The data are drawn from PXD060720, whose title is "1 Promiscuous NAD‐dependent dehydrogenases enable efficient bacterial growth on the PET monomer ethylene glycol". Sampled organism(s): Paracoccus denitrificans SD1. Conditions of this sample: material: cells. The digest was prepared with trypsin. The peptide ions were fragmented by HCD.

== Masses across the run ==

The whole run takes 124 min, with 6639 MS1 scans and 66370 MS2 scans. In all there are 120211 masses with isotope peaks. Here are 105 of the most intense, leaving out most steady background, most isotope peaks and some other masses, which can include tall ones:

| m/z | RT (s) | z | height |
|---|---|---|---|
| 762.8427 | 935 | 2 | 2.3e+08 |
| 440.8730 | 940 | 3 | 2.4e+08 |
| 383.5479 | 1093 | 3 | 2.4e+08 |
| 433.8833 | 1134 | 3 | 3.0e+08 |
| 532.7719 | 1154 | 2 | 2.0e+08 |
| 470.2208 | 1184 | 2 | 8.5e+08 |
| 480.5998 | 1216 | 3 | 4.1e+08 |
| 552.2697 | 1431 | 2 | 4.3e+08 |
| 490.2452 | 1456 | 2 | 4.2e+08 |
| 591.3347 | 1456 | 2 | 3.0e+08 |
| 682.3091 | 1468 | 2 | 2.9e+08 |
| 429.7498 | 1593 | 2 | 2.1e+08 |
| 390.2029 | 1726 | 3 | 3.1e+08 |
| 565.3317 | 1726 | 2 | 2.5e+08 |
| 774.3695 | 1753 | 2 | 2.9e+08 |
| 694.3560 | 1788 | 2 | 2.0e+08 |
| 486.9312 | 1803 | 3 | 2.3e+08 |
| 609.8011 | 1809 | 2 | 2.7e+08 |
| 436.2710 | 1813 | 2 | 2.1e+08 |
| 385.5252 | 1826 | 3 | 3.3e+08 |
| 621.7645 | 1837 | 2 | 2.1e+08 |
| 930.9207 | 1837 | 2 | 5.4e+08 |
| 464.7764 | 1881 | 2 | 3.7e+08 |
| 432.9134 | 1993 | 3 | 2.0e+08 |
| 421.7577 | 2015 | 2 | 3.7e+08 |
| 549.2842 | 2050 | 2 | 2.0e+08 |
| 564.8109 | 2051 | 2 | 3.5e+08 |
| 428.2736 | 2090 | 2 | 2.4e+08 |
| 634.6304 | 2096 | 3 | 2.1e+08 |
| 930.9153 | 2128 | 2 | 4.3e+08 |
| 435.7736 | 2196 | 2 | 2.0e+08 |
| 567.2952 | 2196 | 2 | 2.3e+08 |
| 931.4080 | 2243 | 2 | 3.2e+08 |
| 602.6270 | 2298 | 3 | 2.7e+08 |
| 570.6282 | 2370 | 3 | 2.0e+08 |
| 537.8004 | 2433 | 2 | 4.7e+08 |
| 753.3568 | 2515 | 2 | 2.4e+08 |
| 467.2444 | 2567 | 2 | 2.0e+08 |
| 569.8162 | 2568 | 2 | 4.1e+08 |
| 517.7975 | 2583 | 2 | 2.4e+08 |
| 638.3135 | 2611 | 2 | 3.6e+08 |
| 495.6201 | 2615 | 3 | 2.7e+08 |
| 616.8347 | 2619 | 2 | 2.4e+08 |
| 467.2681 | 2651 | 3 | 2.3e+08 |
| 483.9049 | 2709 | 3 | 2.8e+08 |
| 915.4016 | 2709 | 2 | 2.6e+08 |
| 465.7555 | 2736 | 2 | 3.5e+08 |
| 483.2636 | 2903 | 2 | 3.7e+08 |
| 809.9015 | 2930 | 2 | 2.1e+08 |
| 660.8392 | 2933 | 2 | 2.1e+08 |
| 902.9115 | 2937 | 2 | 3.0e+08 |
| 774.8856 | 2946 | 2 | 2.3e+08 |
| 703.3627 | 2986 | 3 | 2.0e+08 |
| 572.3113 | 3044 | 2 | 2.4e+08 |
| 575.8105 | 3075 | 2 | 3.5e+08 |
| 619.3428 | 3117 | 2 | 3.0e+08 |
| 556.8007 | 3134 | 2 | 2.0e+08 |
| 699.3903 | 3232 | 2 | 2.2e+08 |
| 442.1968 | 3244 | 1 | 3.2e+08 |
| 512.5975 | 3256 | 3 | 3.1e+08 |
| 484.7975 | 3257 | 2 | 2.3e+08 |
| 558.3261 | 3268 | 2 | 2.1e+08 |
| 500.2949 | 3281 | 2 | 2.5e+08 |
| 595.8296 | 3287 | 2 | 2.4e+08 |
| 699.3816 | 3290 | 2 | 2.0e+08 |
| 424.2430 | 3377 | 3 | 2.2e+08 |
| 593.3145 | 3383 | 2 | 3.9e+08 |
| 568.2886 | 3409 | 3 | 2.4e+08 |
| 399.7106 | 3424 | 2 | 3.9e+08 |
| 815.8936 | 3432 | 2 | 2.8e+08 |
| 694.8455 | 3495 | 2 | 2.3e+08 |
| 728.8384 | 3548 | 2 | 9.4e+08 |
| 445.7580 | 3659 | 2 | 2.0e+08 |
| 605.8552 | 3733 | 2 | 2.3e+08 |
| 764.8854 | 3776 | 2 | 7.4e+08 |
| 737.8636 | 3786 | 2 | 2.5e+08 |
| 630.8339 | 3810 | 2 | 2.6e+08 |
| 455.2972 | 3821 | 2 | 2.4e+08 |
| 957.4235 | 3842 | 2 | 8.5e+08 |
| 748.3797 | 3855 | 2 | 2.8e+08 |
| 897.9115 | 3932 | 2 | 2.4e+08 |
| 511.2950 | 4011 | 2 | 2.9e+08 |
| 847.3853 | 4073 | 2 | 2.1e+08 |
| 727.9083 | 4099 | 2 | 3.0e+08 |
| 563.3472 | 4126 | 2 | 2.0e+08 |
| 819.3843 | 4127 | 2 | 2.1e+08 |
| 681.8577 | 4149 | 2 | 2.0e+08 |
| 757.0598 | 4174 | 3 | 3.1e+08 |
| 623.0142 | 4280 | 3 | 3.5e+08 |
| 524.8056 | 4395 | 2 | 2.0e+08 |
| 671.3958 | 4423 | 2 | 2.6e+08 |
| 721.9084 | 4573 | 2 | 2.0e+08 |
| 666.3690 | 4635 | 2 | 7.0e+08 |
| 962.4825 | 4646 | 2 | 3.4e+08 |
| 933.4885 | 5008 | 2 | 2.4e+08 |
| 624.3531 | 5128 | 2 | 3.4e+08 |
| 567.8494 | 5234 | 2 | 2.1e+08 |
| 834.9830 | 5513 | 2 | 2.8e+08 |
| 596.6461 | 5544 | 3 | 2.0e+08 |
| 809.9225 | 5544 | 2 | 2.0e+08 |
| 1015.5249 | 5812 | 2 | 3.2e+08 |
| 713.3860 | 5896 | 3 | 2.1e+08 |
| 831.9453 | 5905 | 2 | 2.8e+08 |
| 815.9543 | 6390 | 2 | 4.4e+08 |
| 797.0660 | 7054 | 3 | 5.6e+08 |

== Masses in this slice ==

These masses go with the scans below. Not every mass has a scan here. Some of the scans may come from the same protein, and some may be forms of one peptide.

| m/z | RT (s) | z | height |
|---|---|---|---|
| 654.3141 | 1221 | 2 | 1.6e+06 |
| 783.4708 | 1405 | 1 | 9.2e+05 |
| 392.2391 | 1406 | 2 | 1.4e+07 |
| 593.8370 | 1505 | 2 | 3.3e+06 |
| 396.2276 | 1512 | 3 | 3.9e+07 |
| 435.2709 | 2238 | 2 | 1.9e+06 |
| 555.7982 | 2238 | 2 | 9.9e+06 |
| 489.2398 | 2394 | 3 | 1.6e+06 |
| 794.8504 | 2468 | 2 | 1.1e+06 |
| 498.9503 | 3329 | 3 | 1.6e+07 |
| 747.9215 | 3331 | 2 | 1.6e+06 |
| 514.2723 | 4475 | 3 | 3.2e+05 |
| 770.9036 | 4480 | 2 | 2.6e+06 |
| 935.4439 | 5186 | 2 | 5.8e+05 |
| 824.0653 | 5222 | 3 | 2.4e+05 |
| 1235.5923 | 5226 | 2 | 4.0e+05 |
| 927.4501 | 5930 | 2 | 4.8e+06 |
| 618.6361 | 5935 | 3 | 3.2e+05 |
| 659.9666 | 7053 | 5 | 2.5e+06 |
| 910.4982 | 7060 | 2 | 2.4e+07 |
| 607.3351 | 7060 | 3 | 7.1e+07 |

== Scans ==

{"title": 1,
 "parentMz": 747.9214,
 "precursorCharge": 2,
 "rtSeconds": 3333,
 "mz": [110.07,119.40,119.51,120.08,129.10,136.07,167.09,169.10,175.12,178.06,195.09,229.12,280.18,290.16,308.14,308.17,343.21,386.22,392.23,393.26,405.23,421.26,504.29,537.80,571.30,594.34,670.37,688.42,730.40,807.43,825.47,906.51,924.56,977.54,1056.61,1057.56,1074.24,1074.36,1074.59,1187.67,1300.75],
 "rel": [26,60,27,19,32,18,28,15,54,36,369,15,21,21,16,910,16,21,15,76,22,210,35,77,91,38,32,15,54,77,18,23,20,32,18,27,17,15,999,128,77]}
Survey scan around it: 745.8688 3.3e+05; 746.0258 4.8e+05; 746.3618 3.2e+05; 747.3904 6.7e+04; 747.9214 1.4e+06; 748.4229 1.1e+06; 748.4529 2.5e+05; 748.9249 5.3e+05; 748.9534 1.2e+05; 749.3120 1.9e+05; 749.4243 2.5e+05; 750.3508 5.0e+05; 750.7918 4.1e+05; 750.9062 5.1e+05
Proposed sequence: GHLIPAVHVPMPAR, high, 99%
Marked peaks:
immonium H: 110.07
a2: 167.09
PA internal: 169.10
y1: 175.12
b2: 195.09
a3: 280.18
b3-H2O: 290.16
b3: 308.17
y3: 343.21
a4: 393.26
PAVH internal: 405.23
b4: 421.26
PAVHV internal: 504.29
y10^2+: 537.80
y5: 571.30
y11^2+: 594.34
y6: 670.37
b7: 688.42
y7: 807.43
b8: 825.47
y8: 906.51
y9: 977.54
y10-NH3: 1057.56
y10: 1074.59
y11: 1187.67
y12: 1300.75

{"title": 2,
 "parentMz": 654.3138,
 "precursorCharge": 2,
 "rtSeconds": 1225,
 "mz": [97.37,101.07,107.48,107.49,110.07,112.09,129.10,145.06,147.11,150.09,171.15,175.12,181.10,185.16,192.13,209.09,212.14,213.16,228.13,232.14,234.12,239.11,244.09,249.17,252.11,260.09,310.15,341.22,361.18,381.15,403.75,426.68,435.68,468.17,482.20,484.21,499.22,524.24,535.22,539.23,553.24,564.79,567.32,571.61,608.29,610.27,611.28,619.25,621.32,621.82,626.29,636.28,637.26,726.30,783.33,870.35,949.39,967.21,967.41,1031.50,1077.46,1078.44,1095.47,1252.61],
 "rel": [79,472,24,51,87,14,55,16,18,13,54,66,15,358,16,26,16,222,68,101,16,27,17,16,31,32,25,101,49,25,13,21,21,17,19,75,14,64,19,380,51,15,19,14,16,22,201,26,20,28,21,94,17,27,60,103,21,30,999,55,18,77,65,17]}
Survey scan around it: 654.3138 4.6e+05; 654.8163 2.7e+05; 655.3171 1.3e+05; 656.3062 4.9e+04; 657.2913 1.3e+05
Proposed sequence: LVQPSGDSYEGR, high, 99%
Marked peaks:
immonium Q: 101.07
immonium R-NH3: 112.09
SG internal: 145.06
y1: 175.12
a2: 185.16
b2: 213.16
VQ internal: 228.13
y2: 232.14
SGD internal: 260.09
b3: 341.22
y3: 361.18
y8-H2O^2+: 426.68
y8^2+: 435.68
y9^2+: 484.21
y4: 524.24
y10-H2O^2+: 539.23
y5: 611.28
y6: 726.30
y7: 783.33
y8: 870.35
y9-H2O: 949.39
y9: 967.41
y10-H2O: 1077.46
y10-NH3: 1078.44
y10: 1095.47

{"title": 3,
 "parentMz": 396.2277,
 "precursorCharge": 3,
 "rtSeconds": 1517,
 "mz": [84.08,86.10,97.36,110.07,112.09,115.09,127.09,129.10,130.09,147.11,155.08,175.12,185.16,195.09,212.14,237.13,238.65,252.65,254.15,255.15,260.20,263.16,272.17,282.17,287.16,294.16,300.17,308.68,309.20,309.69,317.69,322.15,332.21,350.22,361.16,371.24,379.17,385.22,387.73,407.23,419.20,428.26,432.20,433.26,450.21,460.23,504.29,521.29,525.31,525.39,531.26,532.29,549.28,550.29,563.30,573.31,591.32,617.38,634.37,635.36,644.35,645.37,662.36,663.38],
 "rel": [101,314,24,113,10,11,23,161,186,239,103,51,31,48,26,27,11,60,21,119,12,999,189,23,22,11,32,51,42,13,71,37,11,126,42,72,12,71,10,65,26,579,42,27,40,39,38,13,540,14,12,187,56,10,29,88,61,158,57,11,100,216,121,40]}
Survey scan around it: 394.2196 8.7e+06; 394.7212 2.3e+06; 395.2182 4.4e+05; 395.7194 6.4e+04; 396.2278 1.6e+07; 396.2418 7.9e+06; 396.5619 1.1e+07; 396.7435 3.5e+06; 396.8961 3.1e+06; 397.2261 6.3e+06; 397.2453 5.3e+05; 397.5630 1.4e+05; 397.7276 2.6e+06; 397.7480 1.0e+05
Proposed sequence: LVHGPSAPGVPR, high, 99%
Marked peaks:
immonium L/I: 86.10
immonium H: 110.07
immonium R-NH3: 112.09
GP-CO internal: 127.09
GP internal: 155.08
y1: 175.12
a2: 185.16
HG internal: 195.09
VH internal: 237.13
b5^2+: 252.65
PGV internal: 254.15
y2-NH3: 255.15
y5^2+: 263.16
y2: 272.17
b6-H2O^2+: 287.16
VHG internal: 294.16
b3-H2O: 332.21
b3: 350.22
y3: 371.24
HGPS internal: 379.17
y4: 428.26
b5: 504.29
y5: 525.31
b6-H2O: 573.31
b6: 591.32
a7: 634.37
b7-H2O: 644.35
b7: 662.36

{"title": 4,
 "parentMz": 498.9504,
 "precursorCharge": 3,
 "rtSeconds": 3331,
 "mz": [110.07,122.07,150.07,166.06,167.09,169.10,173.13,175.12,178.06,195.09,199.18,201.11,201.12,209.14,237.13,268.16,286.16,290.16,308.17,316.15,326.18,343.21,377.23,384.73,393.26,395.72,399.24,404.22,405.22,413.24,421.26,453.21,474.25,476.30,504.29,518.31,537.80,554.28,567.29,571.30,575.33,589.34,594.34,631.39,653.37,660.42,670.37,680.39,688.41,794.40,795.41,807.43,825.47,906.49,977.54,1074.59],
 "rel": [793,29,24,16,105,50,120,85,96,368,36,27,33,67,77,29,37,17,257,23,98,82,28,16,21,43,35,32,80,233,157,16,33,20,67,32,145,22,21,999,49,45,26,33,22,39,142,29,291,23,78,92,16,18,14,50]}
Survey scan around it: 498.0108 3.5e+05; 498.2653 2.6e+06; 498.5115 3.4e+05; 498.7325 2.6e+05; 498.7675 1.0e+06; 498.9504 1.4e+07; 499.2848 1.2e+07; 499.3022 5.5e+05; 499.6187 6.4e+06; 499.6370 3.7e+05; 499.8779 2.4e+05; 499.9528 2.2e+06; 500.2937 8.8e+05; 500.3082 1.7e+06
The same neutral mass as scan 1, at another charge and at about the same time. Shared peaks include scan 1's y5, y6, y7, y8, y9, y10, y10^2+ and y11^2+.
Proposed sequence: GHLIPAVHVPMPAR, high, 99%
Marked peaks:
immonium H: 110.07
a2: 167.09
PA internal: 169.10
y1: 175.12
b2: 195.09
VH-CO internal: 209.14
VH internal: 237.13
PAV internal: 268.16
y5^2+: 286.16
b3-H2O: 290.16
b3: 308.17
y3-NH3: 326.18
y3: 343.21
a4: 393.26
y7^2+: 404.22
PAVH internal: 405.22
b8^2+: 413.24
b4: 421.26
y4: 474.25
PAVHV internal: 504.29
b5: 518.31
y10^2+: 537.80
y5-NH3: 554.28
y5: 571.30
b6: 589.34
y11^2+: 594.34
a7: 660.42
y6: 670.37
b7: 688.41
y7: 807.43
b8: 825.47
y8: 906.49
y9: 977.54
y10: 1074.59

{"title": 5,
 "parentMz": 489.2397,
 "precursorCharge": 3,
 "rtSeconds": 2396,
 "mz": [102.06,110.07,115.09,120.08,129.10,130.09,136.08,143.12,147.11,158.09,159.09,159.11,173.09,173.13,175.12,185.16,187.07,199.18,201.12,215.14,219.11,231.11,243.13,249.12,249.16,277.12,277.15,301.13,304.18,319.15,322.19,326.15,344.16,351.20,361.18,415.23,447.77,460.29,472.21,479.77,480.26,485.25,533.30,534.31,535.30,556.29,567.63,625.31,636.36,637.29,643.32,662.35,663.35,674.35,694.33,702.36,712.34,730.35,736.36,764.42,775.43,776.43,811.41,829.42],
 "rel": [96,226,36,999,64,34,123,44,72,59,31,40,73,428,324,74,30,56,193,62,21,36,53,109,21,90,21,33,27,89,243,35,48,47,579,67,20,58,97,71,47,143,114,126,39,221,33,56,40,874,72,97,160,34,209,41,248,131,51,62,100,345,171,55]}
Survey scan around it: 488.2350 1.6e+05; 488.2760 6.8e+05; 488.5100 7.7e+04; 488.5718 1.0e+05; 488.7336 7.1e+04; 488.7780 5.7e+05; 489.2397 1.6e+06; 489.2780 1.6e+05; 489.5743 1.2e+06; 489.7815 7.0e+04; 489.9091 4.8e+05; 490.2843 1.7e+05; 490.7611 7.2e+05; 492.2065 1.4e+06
Proposed sequence: no reliable match

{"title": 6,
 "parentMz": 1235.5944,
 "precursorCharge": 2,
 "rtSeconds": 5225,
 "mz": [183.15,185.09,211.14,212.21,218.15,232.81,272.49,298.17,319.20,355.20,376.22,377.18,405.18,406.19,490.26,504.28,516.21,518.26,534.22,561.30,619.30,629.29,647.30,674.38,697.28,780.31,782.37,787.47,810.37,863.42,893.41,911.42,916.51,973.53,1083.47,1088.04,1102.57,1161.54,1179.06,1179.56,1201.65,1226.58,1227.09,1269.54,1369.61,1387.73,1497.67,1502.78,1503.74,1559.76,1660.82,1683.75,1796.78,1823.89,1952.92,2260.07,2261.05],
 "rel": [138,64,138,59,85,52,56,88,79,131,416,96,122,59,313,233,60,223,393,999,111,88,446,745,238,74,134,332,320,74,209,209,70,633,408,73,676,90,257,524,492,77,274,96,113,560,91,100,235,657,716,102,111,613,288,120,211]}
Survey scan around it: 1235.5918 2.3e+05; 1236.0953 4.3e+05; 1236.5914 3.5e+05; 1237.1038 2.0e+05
Proposed sequence: LPSGYEYTGDWVEGEILGQGTAK, high, 99%
Marked peaks:
a2: 183.15
PS internal: 185.09
b2: 211.14
y2: 218.15
b3: 298.17
y3: 319.20
b4: 355.20
y4: 376.22
PSGY internal: 405.18
a5: 490.26
y5: 504.28
b5: 518.26
PSGYE internal: 534.22
y6: 561.30
a6: 619.30
b6-H2O: 629.29
b6: 647.30
y7: 674.38
PSGYEY internal: 697.28
y8: 787.47
b7: 810.37
b8-H2O: 893.41
b8: 911.42
y9: 916.51
y10: 973.53
b10: 1083.47
y11: 1102.57
y22^2+: 1179.06
y22^2+ iso1: 1179.56
y12: 1201.65
precursor-H2O^2+: 1226.58
precursor-NH3^2+: 1227.09
b11: 1269.54
y13: 1387.73
b13: 1497.67
y14: 1502.78
y15: 1559.76
y16: 1660.82
b16: 1796.78
y17: 1823.89
y18: 1952.92
y21: 2260.07

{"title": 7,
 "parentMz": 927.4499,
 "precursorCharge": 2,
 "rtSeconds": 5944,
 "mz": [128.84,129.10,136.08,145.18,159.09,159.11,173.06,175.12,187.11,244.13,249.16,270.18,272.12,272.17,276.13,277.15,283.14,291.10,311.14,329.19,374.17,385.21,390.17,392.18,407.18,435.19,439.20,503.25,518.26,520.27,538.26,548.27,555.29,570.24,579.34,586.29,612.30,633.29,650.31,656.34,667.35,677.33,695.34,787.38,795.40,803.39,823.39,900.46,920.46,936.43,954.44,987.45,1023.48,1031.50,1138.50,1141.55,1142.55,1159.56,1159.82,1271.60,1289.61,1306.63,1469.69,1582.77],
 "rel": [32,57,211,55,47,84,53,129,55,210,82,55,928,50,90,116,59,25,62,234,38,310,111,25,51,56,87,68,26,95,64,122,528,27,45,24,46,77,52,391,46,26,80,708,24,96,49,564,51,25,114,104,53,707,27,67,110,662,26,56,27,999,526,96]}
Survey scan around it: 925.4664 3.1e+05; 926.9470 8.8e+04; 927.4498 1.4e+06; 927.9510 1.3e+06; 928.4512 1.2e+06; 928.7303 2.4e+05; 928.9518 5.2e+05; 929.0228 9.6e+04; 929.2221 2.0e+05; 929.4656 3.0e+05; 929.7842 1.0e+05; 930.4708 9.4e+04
Proposed sequence: DGVLYFQMIMTPEGPR, high, 99%
Marked peaks:
immonium Y: 136.08
b2: 173.06
y1: 175.12
a3: 244.13
LY-CO internal: 249.16
GVL internal: 270.18
b3: 272.12
y2: 272.17
FQ internal: 276.13
LY internal: 277.15
YF-CO internal: 283.14
YF internal: 311.14
y3: 329.19
b4: 385.21
YFQ internal: 439.20
a5: 520.27
y5-NH3: 538.26
b5: 548.27
y5: 555.29
YFQM internal: 570.24
y6: 656.34
a6: 667.35
b6-H2O: 677.33
b6: 695.34
y7: 787.38
b7: 823.39
y8: 900.46
b8-H2O: 936.43
b8: 954.44
y9: 1031.50
y10-H2O: 1141.55
y10: 1159.56
y11-NH3: 1289.61
y11: 1306.63
y12: 1469.69
y13: 1582.77

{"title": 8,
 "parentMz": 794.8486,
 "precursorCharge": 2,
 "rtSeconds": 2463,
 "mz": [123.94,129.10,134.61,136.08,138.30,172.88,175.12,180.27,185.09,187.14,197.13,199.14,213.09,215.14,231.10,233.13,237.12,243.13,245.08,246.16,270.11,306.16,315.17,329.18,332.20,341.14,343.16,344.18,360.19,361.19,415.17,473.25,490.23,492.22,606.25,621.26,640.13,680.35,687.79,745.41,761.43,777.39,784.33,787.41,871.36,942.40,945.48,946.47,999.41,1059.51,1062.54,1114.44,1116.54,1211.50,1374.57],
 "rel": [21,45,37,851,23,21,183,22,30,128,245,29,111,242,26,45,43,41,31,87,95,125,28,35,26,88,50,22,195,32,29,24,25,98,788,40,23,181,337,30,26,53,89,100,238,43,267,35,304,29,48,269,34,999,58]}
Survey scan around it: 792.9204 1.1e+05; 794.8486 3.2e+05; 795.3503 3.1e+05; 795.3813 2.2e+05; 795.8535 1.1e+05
Proposed sequence: ITYPDGASYEGEMR, high, 99%
Marked peaks:
immonium Y: 136.08
y1: 175.12
PD-CO internal: 185.09
a2: 187.14
b2-H2O: 197.13
PD internal: 213.09
b2: 215.14
PDG internal: 270.11
y2: 306.16
PDGA internal: 341.14
b3-H2O: 360.19
y4: 492.22
y11^2+: 606.25
y5: 621.26
y12^2+: 687.79
y6: 784.33
y7: 871.36
y8: 942.40
y9: 999.41
y10: 1114.44
y11: 1211.50
y12: 1374.57

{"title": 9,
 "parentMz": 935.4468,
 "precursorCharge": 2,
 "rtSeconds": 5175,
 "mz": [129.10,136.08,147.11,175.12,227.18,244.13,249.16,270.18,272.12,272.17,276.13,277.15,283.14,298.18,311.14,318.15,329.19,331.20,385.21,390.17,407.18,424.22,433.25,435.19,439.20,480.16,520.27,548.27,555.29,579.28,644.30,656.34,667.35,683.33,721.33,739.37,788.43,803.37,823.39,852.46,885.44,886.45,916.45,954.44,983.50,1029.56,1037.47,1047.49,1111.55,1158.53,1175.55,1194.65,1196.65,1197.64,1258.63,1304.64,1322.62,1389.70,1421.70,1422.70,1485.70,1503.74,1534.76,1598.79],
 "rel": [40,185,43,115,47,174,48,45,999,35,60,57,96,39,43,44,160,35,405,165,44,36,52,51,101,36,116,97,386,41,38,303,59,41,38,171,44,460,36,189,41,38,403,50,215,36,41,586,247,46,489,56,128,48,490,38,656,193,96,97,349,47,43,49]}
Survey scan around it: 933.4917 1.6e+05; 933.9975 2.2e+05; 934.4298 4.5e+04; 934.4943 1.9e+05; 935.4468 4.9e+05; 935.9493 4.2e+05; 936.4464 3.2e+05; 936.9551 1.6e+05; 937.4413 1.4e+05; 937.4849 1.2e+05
Compared with scan 7, the neutral mass is about 15.99 Da heavier. The peaks in common include that scan's b5, b7, b8, y1, y2, y3, y5 and y6. Moved by the same mass: scan 7's y7 to 803.37, y8 to 916.45, y9 to 1047.49, y10 to 1175.55, y11 to 1322.62.
Proposed sequence: DGVLYFQMIM[Oxidation]TPEGPR, high, 99%
Marked peaks:
immonium Y: 136.08
y1: 175.12
a3: 244.13
LY-CO internal: 249.16
GVL internal: 270.18
b3: 272.12
y2: 272.17
FQ internal: 276.13
LY internal: 277.15
YF-CO internal: 283.14
YF internal: 311.14
y3: 329.19
b4: 385.21
LYF internal: 424.22
GVLY internal: 433.25
YFQ internal: 439.20
b5: 548.27
y5: 555.29
y10-H2O^2+: 579.28
y6: 656.34
y7-CH4SO: 739.37
y7: 803.37
b7: 823.39
y8-CH4SO: 852.46
y8: 916.45
b8: 954.44
y9: 1047.49
y10-CH4SO: 1111.55
y10-NH3: 1158.53
y10: 1175.55
y11-CH4SO: 1258.63
y11: 1322.62
y12: 1485.70
y13-CH4SO: 1534.76
y13: 1598.79

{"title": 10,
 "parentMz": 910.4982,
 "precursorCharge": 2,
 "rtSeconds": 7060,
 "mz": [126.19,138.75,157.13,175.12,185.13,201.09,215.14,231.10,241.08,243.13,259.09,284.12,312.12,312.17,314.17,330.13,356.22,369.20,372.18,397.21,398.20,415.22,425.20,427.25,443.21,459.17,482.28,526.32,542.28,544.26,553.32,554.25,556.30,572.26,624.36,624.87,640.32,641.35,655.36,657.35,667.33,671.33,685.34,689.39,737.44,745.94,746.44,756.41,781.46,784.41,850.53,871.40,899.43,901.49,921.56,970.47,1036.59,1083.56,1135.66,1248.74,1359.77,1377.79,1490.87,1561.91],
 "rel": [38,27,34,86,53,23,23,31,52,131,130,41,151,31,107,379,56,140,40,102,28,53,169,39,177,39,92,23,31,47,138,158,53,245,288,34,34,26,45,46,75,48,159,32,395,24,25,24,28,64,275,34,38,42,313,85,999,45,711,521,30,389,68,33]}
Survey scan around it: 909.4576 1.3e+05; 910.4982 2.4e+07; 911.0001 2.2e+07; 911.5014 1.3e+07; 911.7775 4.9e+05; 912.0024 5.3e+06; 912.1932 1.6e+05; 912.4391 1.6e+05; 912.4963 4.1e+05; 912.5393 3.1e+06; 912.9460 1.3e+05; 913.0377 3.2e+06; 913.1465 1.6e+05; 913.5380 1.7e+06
Proposed sequence: EEALELVDAIIAALGHR, high, 99%
Marked peaks:
AL-CO internal: 157.13
y1: 175.12
AL internal: 185.13
EA internal: 201.09
LE-CO internal: 215.14
a2: 231.10
b2-H2O: 241.08
LE internal: 243.13
b2: 259.09
b3-H2O: 312.12
y2: 312.17
EAL internal: 314.17
b3: 330.13
LEL internal: 356.22
y3: 369.20
a4: 415.22
b4-H2O: 425.20
b4: 443.21
y4: 482.28
a5: 544.26
y5: 553.32
b5-H2O: 554.25
b5: 572.26
y6: 624.36
y12^2+: 624.87
a6: 657.35
b6-H2O: 667.33
b6: 685.34
y13^2+: 689.39
y7: 737.44
y14^2+: 745.94
y14^2+ iso1: 746.44
y15^2+: 781.46
b7: 784.41
y8: 850.53
b8: 899.43
precursor-H2O^2+: 901.49
y9: 921.56
b9: 970.47
y10: 1036.59
b10: 1083.56
y11: 1135.66
y12: 1248.74
y13-H2O: 1359.77
y13: 1377.79
y14: 1490.87
y15: 1561.91

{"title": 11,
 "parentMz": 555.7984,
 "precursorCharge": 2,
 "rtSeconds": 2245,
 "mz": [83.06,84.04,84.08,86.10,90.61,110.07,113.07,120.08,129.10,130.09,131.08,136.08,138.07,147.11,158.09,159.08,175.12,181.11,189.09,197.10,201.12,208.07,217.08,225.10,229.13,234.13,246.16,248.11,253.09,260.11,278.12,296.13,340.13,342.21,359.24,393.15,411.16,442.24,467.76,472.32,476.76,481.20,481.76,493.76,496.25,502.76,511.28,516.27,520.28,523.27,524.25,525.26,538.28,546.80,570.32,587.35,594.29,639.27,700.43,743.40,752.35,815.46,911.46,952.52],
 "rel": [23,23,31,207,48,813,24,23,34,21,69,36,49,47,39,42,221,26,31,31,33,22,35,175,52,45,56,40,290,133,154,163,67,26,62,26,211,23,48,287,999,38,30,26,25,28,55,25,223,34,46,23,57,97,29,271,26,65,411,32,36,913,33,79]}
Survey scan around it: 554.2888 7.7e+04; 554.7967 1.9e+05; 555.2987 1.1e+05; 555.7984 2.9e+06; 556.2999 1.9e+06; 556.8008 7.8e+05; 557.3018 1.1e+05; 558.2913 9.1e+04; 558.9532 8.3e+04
Proposed sequence: ASHDIDLLAR, high, 99%
Marked peaks:
immonium L/I: 86.10
immonium H: 110.07
a2: 131.08
y1-NH3: 158.09
b2: 159.08
y1: 175.12
SH-CO internal: 197.10
SH internal: 225.10
y2-NH3: 229.13
y2: 246.16
HD internal: 253.09
b3-H2O: 278.12
b3: 296.13
SHD internal: 340.13
y3-NH3: 342.21
y3: 359.24
b4-H2O: 393.15
b4: 411.16
y8-H2O^2+: 467.76
y4: 472.32
y8^2+: 476.76
HDID internal: 481.20
a5: 496.25
y9-H2O^2+: 511.28
y9^2+: 520.28
b5: 524.25
precursor-H2O^2+: 546.80
y5-NH3: 570.32
y5: 587.35
b6: 639.27
y6: 700.43
b7: 752.35
y7: 815.46
y8: 952.52

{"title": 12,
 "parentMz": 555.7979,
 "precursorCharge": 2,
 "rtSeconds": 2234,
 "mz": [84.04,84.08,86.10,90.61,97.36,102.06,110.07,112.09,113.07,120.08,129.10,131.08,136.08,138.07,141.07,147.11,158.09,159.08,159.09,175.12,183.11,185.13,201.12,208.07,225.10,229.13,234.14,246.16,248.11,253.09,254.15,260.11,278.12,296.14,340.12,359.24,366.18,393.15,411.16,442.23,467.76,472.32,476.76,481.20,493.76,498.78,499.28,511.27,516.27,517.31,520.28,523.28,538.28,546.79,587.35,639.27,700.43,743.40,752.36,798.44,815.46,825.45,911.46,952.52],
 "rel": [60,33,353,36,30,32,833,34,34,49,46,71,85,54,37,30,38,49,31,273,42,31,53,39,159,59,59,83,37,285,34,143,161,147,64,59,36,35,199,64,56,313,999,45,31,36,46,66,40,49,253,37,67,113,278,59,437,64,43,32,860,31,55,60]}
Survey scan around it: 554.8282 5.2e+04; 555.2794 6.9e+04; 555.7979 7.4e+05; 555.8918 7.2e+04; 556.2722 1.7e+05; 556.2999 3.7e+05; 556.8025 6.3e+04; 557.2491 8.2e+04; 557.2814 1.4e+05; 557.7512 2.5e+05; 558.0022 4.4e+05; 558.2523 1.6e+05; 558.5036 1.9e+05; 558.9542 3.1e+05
The same precursor as scan 11 and at about the same time. The peaks in common include scan 11's y3, y4, y5, y6, y7, y8, y8^2+ and y9^2+.
Proposed sequence: ASHDIDLLAR, high, 99%
Marked peaks:
immonium L/I: 86.10
immonium H: 110.07
immonium R-NH3: 112.09
a2: 131.08
b2-H2O: 141.07
y1-NH3: 158.09
b2: 159.08
y1: 175.12
LA internal: 185.13
SH internal: 225.10
y2-NH3: 229.13
y2: 246.16
HD internal: 253.09
b3-H2O: 278.12
b3: 296.14
SHD internal: 340.12
y3: 359.24
HDI internal: 366.18
b4-H2O: 393.15
b4: 411.16
y8-H2O^2+: 467.76
y4: 472.32
y8^2+: 476.76
HDID internal: 481.20
y9-H2O^2+: 511.27
y9^2+: 520.28
precursor-H2O^2+: 546.79
y5: 587.35
b6: 639.27
y6: 700.43
b7: 752.36
y7-NH3: 798.44
y7: 815.46
y8: 952.52

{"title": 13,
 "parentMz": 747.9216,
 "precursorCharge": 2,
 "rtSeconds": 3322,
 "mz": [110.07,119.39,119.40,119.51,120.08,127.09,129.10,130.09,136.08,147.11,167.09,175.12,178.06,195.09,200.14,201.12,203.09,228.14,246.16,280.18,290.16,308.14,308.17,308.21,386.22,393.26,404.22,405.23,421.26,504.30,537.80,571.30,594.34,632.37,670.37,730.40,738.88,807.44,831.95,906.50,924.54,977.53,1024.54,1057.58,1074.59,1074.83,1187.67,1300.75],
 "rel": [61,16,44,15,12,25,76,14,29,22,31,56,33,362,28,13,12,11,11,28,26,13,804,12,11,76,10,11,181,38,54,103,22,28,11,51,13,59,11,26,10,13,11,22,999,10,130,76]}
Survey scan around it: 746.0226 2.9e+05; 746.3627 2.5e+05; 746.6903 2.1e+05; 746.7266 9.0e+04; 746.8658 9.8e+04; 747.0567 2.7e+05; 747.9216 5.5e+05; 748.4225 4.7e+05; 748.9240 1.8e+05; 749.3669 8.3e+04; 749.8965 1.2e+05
Same precursor as scan 1 and at about the same time. Shared peaks include that scan's y7, y8, y9, y10, y10^2+, y11, y11^2+ and y12.
Proposed sequence: GHLIPAVHVPMPAR, high, 99%
Marked peaks:
immonium H: 110.07
a2: 167.09
y1: 175.12
b2: 195.09
y2: 246.16
a3: 280.18
b3-H2O: 290.16
b3: 308.17
a4: 393.26
y7^2+: 404.22
PAVH internal: 405.23
b4: 421.26
y10^2+: 537.80
y5: 571.30
y11^2+: 594.34
y6: 670.37
y7: 807.44
y8: 906.50
b9: 924.54
y9: 977.53
y10: 1074.59
y11: 1187.67
y12: 1300.75

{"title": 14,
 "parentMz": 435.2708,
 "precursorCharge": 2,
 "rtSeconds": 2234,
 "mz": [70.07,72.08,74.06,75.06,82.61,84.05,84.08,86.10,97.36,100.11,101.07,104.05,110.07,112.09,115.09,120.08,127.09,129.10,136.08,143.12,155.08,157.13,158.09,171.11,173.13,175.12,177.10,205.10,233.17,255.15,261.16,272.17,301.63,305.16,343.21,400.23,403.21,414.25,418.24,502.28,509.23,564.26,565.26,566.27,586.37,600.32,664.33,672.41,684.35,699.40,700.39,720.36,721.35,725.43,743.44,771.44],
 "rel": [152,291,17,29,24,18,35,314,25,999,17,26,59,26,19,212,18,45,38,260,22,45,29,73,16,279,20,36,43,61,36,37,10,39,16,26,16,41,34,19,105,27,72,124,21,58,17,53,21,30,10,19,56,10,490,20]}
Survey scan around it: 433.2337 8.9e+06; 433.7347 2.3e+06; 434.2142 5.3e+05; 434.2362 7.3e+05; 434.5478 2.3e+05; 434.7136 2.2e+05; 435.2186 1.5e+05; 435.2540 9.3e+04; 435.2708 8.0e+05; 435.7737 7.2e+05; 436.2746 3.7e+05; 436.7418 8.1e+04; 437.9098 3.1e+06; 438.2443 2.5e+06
Proposed sequence: none found

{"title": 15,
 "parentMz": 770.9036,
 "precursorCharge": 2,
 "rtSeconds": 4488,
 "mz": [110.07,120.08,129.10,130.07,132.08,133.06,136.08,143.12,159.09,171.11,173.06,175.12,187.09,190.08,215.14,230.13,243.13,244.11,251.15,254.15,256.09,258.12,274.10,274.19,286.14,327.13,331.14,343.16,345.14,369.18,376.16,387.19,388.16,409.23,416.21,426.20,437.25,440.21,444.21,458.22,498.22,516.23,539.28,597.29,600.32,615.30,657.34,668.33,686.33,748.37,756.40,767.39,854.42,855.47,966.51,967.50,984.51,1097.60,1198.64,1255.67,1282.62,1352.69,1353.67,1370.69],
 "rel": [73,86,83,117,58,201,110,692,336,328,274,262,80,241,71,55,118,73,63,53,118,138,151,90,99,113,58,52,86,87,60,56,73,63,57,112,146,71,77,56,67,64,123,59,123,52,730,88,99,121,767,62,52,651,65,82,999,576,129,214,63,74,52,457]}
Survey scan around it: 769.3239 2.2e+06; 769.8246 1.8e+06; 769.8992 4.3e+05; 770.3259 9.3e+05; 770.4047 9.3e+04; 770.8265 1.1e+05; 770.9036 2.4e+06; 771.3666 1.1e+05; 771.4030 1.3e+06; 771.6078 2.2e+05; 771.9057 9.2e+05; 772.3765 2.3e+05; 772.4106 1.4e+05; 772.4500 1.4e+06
Proposed sequence: AVN[Deamidated]GTLEVVGYYVR, high, 99%
Marked peaks:
immonium Y: 136.08
a2: 143.12
b2: 171.11
N[Deamidated]G internal: 173.06
y1: 175.12
TL internal: 215.14
LE internal: 243.13
N[Deamidated]GT-H2O internal: 256.09
N[Deamidated]GT internal: 274.10
y2: 274.19
b3: 286.14
b4: 343.16
N[Deamidated]GTL internal: 387.19
a5: 416.21
b5-H2O: 426.20
y3: 437.25
b5: 444.21
b6-H2O: 539.28
y4: 600.32
y5: 657.34
b7-H2O: 668.33
b7: 686.33
y6: 756.40
b8-H2O: 767.39
y7: 855.47
y8-H2O: 966.51
y8: 984.51
y9: 1097.60
y10: 1198.64
y11: 1255.67
y12-H2O: 1352.69
y12-NH3: 1353.67
y12: 1370.69

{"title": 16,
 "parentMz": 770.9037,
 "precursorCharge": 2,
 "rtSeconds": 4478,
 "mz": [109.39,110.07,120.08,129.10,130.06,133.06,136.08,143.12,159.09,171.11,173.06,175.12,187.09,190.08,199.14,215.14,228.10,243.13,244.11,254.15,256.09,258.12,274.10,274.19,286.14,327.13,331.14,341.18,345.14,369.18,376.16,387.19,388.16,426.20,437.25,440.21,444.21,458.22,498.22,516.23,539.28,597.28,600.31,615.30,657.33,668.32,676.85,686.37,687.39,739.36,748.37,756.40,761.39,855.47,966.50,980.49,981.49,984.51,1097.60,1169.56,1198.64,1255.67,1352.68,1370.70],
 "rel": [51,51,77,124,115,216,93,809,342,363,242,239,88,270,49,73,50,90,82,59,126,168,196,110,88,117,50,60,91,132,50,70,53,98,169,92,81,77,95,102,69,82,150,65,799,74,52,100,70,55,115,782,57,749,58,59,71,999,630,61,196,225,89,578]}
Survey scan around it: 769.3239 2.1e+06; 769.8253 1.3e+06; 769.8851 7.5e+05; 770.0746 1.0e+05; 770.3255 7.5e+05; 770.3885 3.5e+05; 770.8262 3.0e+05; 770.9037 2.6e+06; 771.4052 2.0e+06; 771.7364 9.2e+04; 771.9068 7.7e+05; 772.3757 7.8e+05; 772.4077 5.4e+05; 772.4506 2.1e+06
Same precursor as scan 15 and at about the same time. The peaks in common include scan 15's y5, y6, y7, y8, y9, y10, y11 and y12.
Proposed sequence: AVN[Deamidated]GTLEVVGYYVR, high, 99%
Marked peaks:
immonium Y: 136.08
a2: 143.12
b2: 171.11
N[Deamidated]G internal: 173.06
y1: 175.12
VV internal: 199.14
TL internal: 215.14
LE internal: 243.13
N[Deamidated]GT-H2O internal: 256.09
N[Deamidated]GT internal: 274.10
y2: 274.19
b3: 286.14
N[Deamidated]GTL internal: 387.19
b5-H2O: 426.20
y3: 437.25
b5: 444.21
b6-H2O: 539.28
y4: 600.31
y5: 657.33
b7-H2O: 668.32
y12-H2O^2+: 676.85
y6: 756.40
y7: 855.47
y8-H2O: 966.50
y8: 984.51
y9: 1097.60
y10: 1198.64
y11: 1255.67
y12-H2O: 1352.68
y12: 1370.70

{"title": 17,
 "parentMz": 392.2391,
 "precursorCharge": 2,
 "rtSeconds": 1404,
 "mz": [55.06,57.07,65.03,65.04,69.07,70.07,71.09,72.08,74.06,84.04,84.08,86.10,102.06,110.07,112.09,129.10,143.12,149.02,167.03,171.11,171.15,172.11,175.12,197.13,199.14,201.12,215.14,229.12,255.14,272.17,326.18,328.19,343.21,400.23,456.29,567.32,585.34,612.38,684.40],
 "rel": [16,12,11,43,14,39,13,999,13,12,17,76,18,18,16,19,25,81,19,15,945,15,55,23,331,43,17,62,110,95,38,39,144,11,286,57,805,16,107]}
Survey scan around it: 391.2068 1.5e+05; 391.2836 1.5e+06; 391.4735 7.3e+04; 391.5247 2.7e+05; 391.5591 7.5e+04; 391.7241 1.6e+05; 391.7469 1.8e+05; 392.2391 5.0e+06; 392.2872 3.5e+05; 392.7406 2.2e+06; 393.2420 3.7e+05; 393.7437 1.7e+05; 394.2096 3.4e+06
Proposed sequence: VVEIAPR, high, 99%
Marked peaks:
immonium P: 70.07
immonium V: 72.08
immonium E-H2O: 84.04
immonium L/I: 86.10
immonium E: 102.06
immonium R-NH3: 112.09
a2: 171.15
y1: 175.12
b2: 199.14
VE-CO internal: 201.12
VE internal: 229.12
y2-NH3: 255.14
y2: 272.17
y3-NH3: 326.18
b3: 328.19
y3: 343.21
y4: 456.29
y5-H2O: 567.32
y5: 585.34
y6: 684.40

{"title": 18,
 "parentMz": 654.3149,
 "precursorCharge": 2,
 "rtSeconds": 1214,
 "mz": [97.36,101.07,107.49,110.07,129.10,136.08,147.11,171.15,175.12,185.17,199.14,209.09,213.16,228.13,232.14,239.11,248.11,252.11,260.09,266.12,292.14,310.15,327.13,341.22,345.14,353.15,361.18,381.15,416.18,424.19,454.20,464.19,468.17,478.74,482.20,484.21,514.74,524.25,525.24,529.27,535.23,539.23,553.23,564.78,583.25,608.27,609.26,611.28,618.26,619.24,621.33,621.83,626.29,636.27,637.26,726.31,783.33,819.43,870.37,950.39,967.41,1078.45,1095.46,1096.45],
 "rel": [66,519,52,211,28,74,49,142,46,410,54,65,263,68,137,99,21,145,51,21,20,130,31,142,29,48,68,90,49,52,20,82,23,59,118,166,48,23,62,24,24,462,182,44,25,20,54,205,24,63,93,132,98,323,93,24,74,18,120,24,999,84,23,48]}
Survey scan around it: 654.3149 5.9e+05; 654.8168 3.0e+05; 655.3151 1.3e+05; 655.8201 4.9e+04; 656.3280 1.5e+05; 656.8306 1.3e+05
The same precursor as scan 2 and at about the same time. Recurring here: that scan's y4, y5, y6, y7, y8, y9, y9^2+ and y10.
Proposed sequence: LVQPSGDSYEGR, high, 99%
Marked peaks:
immonium Q: 101.07
immonium Y: 136.08
y1: 175.12
a2: 185.17
b2: 213.16
VQ internal: 228.13
y2: 232.14
SGD internal: 260.09
b3: 341.22
y3: 361.18
y9^2+: 484.21
y4: 524.25
y10-H2O^2+: 539.23
y5: 611.28
y6: 726.31
y7: 783.33
y8: 870.37
y9-NH3: 950.39
y9: 967.41
y10-NH3: 1078.45
y10: 1095.46

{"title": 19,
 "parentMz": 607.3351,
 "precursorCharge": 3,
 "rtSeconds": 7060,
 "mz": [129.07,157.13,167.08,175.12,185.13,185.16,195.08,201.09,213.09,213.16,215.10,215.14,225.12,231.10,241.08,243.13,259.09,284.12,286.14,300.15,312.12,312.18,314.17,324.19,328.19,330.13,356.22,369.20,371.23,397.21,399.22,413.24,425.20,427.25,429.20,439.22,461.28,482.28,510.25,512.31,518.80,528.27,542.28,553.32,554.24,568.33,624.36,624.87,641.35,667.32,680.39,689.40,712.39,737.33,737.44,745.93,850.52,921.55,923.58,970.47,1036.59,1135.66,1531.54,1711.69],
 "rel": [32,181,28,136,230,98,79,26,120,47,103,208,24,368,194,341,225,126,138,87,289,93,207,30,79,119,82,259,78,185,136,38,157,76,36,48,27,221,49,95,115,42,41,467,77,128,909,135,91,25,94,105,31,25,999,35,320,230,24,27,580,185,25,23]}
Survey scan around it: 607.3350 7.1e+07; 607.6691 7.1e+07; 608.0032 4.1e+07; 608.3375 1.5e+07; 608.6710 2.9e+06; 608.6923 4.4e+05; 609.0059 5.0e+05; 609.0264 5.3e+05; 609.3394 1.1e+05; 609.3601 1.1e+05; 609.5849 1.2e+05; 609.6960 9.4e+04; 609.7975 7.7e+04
Same neutral mass as scan 10, in a different charge state and at about the same time. Shared peaks include that scan's y7, y8, y9, y10, y11, y12^2+, y13^2+ and y14^2+.
Proposed sequence: EEALELVDAIIAALGHR, high, 99%
Marked peaks:
AL-CO internal: 157.13
y1: 175.12
AL internal: 185.13
LV-CO internal: 185.16
EA internal: 201.09
LV internal: 213.16
VD internal: 215.10
LE-CO internal: 215.14
LE-H2O internal: 225.12
a2: 231.10
b2-H2O: 241.08
LE internal: 243.13
b2: 259.09
VDA internal: 286.14
DAI internal: 300.15
b3-H2O: 312.12
y2: 312.18
EAL internal: 314.17
LVD internal: 328.19
b3: 330.13
LEL internal: 356.22
y3: 369.20
LVDA internal: 399.22
DAII internal: 413.24
b4-H2O: 425.20
ALEL internal: 427.25
y9^2+: 461.28
y4: 482.28
y10^2+: 518.80
y5: 553.32
b5-H2O: 554.24
y11^2+: 568.33
y6: 624.36
y12^2+: 624.87
b6-H2O: 667.32
y13-H2O^2+: 680.39
y13^2+: 689.40
y7: 737.44
y14^2+: 745.93
y8: 850.52
y9: 921.55
b9: 970.47
y10: 1036.59
y11: 1135.66

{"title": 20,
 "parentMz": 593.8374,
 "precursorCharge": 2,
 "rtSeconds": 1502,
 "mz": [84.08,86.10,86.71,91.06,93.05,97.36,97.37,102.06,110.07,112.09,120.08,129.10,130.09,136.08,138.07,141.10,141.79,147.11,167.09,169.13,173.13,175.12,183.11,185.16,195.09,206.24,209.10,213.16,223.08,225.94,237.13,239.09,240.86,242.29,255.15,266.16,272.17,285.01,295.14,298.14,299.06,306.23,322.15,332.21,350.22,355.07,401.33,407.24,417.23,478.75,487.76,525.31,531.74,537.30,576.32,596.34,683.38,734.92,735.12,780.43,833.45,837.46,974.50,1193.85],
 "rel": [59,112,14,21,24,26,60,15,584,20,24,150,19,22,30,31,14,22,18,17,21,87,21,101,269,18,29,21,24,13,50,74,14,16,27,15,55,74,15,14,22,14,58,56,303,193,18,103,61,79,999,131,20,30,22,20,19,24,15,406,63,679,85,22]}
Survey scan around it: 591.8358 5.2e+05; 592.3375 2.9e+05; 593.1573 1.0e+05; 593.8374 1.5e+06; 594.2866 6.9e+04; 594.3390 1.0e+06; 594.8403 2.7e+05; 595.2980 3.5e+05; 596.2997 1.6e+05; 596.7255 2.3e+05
Same neutral mass as scan 3, at another charge and at about the same time. The peaks in common include scan 3's b3, y1, y2 and y5.
Proposed sequence: LVHGPSAPGVPR, high, 99%
Marked peaks:
immonium L/I: 86.10
immonium H: 110.07
immonium R-NH3: 112.09
HG-CO internal: 167.09
y1: 175.12
a2: 185.16
HG internal: 195.09
b2: 213.16
VH internal: 237.13
y2-NH3: 255.15
y2: 272.17
b3-H2O: 332.21
b3: 350.22
b4: 407.24
y10-H2O^2+: 478.75
y10^2+: 487.76
y5: 525.31
y11^2+: 537.30
y6: 596.34
y7: 683.38
y8: 780.43
y9: 837.46
y10: 974.50

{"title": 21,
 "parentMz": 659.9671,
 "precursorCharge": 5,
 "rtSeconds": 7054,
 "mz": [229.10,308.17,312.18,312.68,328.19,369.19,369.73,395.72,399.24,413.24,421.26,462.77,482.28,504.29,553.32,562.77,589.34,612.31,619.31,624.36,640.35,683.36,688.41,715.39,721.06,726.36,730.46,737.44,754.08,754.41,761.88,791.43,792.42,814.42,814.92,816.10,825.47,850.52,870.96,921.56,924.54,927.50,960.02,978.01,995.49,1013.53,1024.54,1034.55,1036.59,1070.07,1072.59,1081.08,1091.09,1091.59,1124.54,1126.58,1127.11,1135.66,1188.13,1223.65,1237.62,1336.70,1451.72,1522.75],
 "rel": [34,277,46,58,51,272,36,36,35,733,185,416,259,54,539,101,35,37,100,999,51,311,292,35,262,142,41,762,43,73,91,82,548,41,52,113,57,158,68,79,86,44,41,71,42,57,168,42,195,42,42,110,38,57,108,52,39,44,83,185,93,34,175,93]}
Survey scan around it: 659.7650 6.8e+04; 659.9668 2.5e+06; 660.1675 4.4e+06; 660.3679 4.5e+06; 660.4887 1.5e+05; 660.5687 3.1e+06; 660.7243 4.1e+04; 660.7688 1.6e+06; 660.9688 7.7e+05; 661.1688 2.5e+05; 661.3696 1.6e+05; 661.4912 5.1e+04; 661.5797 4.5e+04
Against scan 19, the neutral mass is about 1475.82 Da heavier. The peaks in common include scan 19's y4, y5, y6, y7, y8, y9, y10 and y11.
Proposed sequence: GHLIPAVHVPMPAREEALELVDAIIAALGHR, high, 99%
Marked peaks:
PM internal: 229.10
b3: 308.17
y2: 312.18
y6^2+: 312.68
LVD internal: 328.19
b8^2+: 413.24
b4: 421.26
b9^2+: 462.77
y4: 482.28
PAVHV internal: 504.29
y5: 553.32
b6: 589.34
y6: 624.36
b18^3+: 640.35
b19^3+: 683.36
b7: 688.41
b20^3+: 721.06
y7: 737.44
b21^3+: 754.08
b21^3+ iso1: 754.41
y22^3+: 791.43
b22^3+: 792.42
b23^3+: 816.10
b8: 825.47
y8: 850.52
y9: 921.56
b9: 924.54
b18^2+: 960.02
b19^2+: 1024.54
y10: 1036.59
y20^2+: 1072.59
b20^2+: 1081.08
y11: 1135.66
b22^2+: 1188.13
b23^2+: 1223.65

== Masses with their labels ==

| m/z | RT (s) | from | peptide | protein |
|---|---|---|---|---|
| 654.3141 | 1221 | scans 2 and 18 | LVQPSGDSYEGR | MORN repeat-containing protein (A1B0C2) |
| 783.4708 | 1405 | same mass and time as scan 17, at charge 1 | VVEIAPR | ATP-dependent carboxylate-amine ligase domain protein, ATP-grasp (A1B7X8) |
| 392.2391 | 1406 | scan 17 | VVEIAPR | ATP-dependent carboxylate-amine ligase domain protein, ATP-grasp (A1B7X8) |
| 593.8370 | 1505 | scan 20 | LVHGPSAPGVPR | ATP-dependent carboxylate-amine ligase domain protein, ATP-grasp (A1B7X8) |
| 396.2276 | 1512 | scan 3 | LVHGPSAPGVPR | ATP-dependent carboxylate-amine ligase domain protein, ATP-grasp (A1B7X8) |
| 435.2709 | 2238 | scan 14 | unknown | - |
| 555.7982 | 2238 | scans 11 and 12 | ASHDIDLLAR | ATP-dependent carboxylate-amine ligase domain protein, ATP-grasp (A1B7X8) |
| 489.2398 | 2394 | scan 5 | unknown | - |
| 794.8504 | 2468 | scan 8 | ITYPDGASYEGEMR | MORN repeat-containing protein (A1B0C2) |
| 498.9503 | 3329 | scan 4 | GHLIPAVHVPMPAR | ATP-dependent carboxylate-amine ligase domain protein, ATP-grasp (A1B7X8) |
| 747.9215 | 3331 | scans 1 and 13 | GHLIPAVHVPMPAR | ATP-dependent carboxylate-amine ligase domain protein, ATP-grasp (A1B7X8) |
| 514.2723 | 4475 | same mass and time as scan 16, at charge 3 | AVN[Deamidated]GTLEVVGYYVR | ATP-dependent carboxylate-amine ligase domain protein, ATP-grasp (A1B7X8) |
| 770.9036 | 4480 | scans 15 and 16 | AVN[Deamidated]GTLEVVGYYVR | ATP-dependent carboxylate-amine ligase domain protein, ATP-grasp (A1B7X8) |
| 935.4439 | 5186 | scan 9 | DGVLYFQMIM[Oxidation]TPEGPR | ATP-dependent carboxylate-amine ligase domain protein, ATP-grasp (A1B7X8) |
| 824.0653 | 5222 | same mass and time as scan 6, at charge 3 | LPSGYEYTGDWVEGEILGQGTAK | MORN repeat-containing protein (A1B0C2) |
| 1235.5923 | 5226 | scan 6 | LPSGYEYTGDWVEGEILGQGTAK | MORN repeat-containing protein (A1B0C2) |
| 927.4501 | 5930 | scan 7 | DGVLYFQMIMTPEGPR | ATP-dependent carboxylate-amine ligase domain protein, ATP-grasp (A1B7X8) |
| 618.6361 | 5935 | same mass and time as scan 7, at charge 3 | DGVLYFQMIMTPEGPR | ATP-dependent carboxylate-amine ligase domain protein, ATP-grasp (A1B7X8) |
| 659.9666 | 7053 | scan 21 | GHLIPAVHVPMPAREEALELVDAIIAALGHR | ATP-dependent carboxylate-amine ligase domain protein, ATP-grasp (A1B7X8) |
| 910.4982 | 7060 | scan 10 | EEALELVDAIIAALGHR | ATP-dependent carboxylate-amine ligase domain protein, ATP-grasp (A1B7X8) |
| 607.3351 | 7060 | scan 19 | EEALELVDAIIAALGHR | ATP-dependent carboxylate-amine ligase domain protein, ATP-grasp (A1B7X8) |

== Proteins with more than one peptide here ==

- Scans 1, 3, 4, 7, 9, 10, 11, 12, 13, 15, 16, 17, 19, 20 and 21: 8 peptides of ATP-dependent carboxylate-amine ligase domain protein, ATP-grasp (Pden_3552, A1B7X8). These scans cover residues 208-273, 285-294 and 357-370 of its 373 residues.
- Scans 2, 6, 8 and 18: 3 peptides of MORN repeat-containing protein (Pden_0854, A1B0C2). These scans cover residues 51-73, 164-177 and 210-221 of its 488 residues.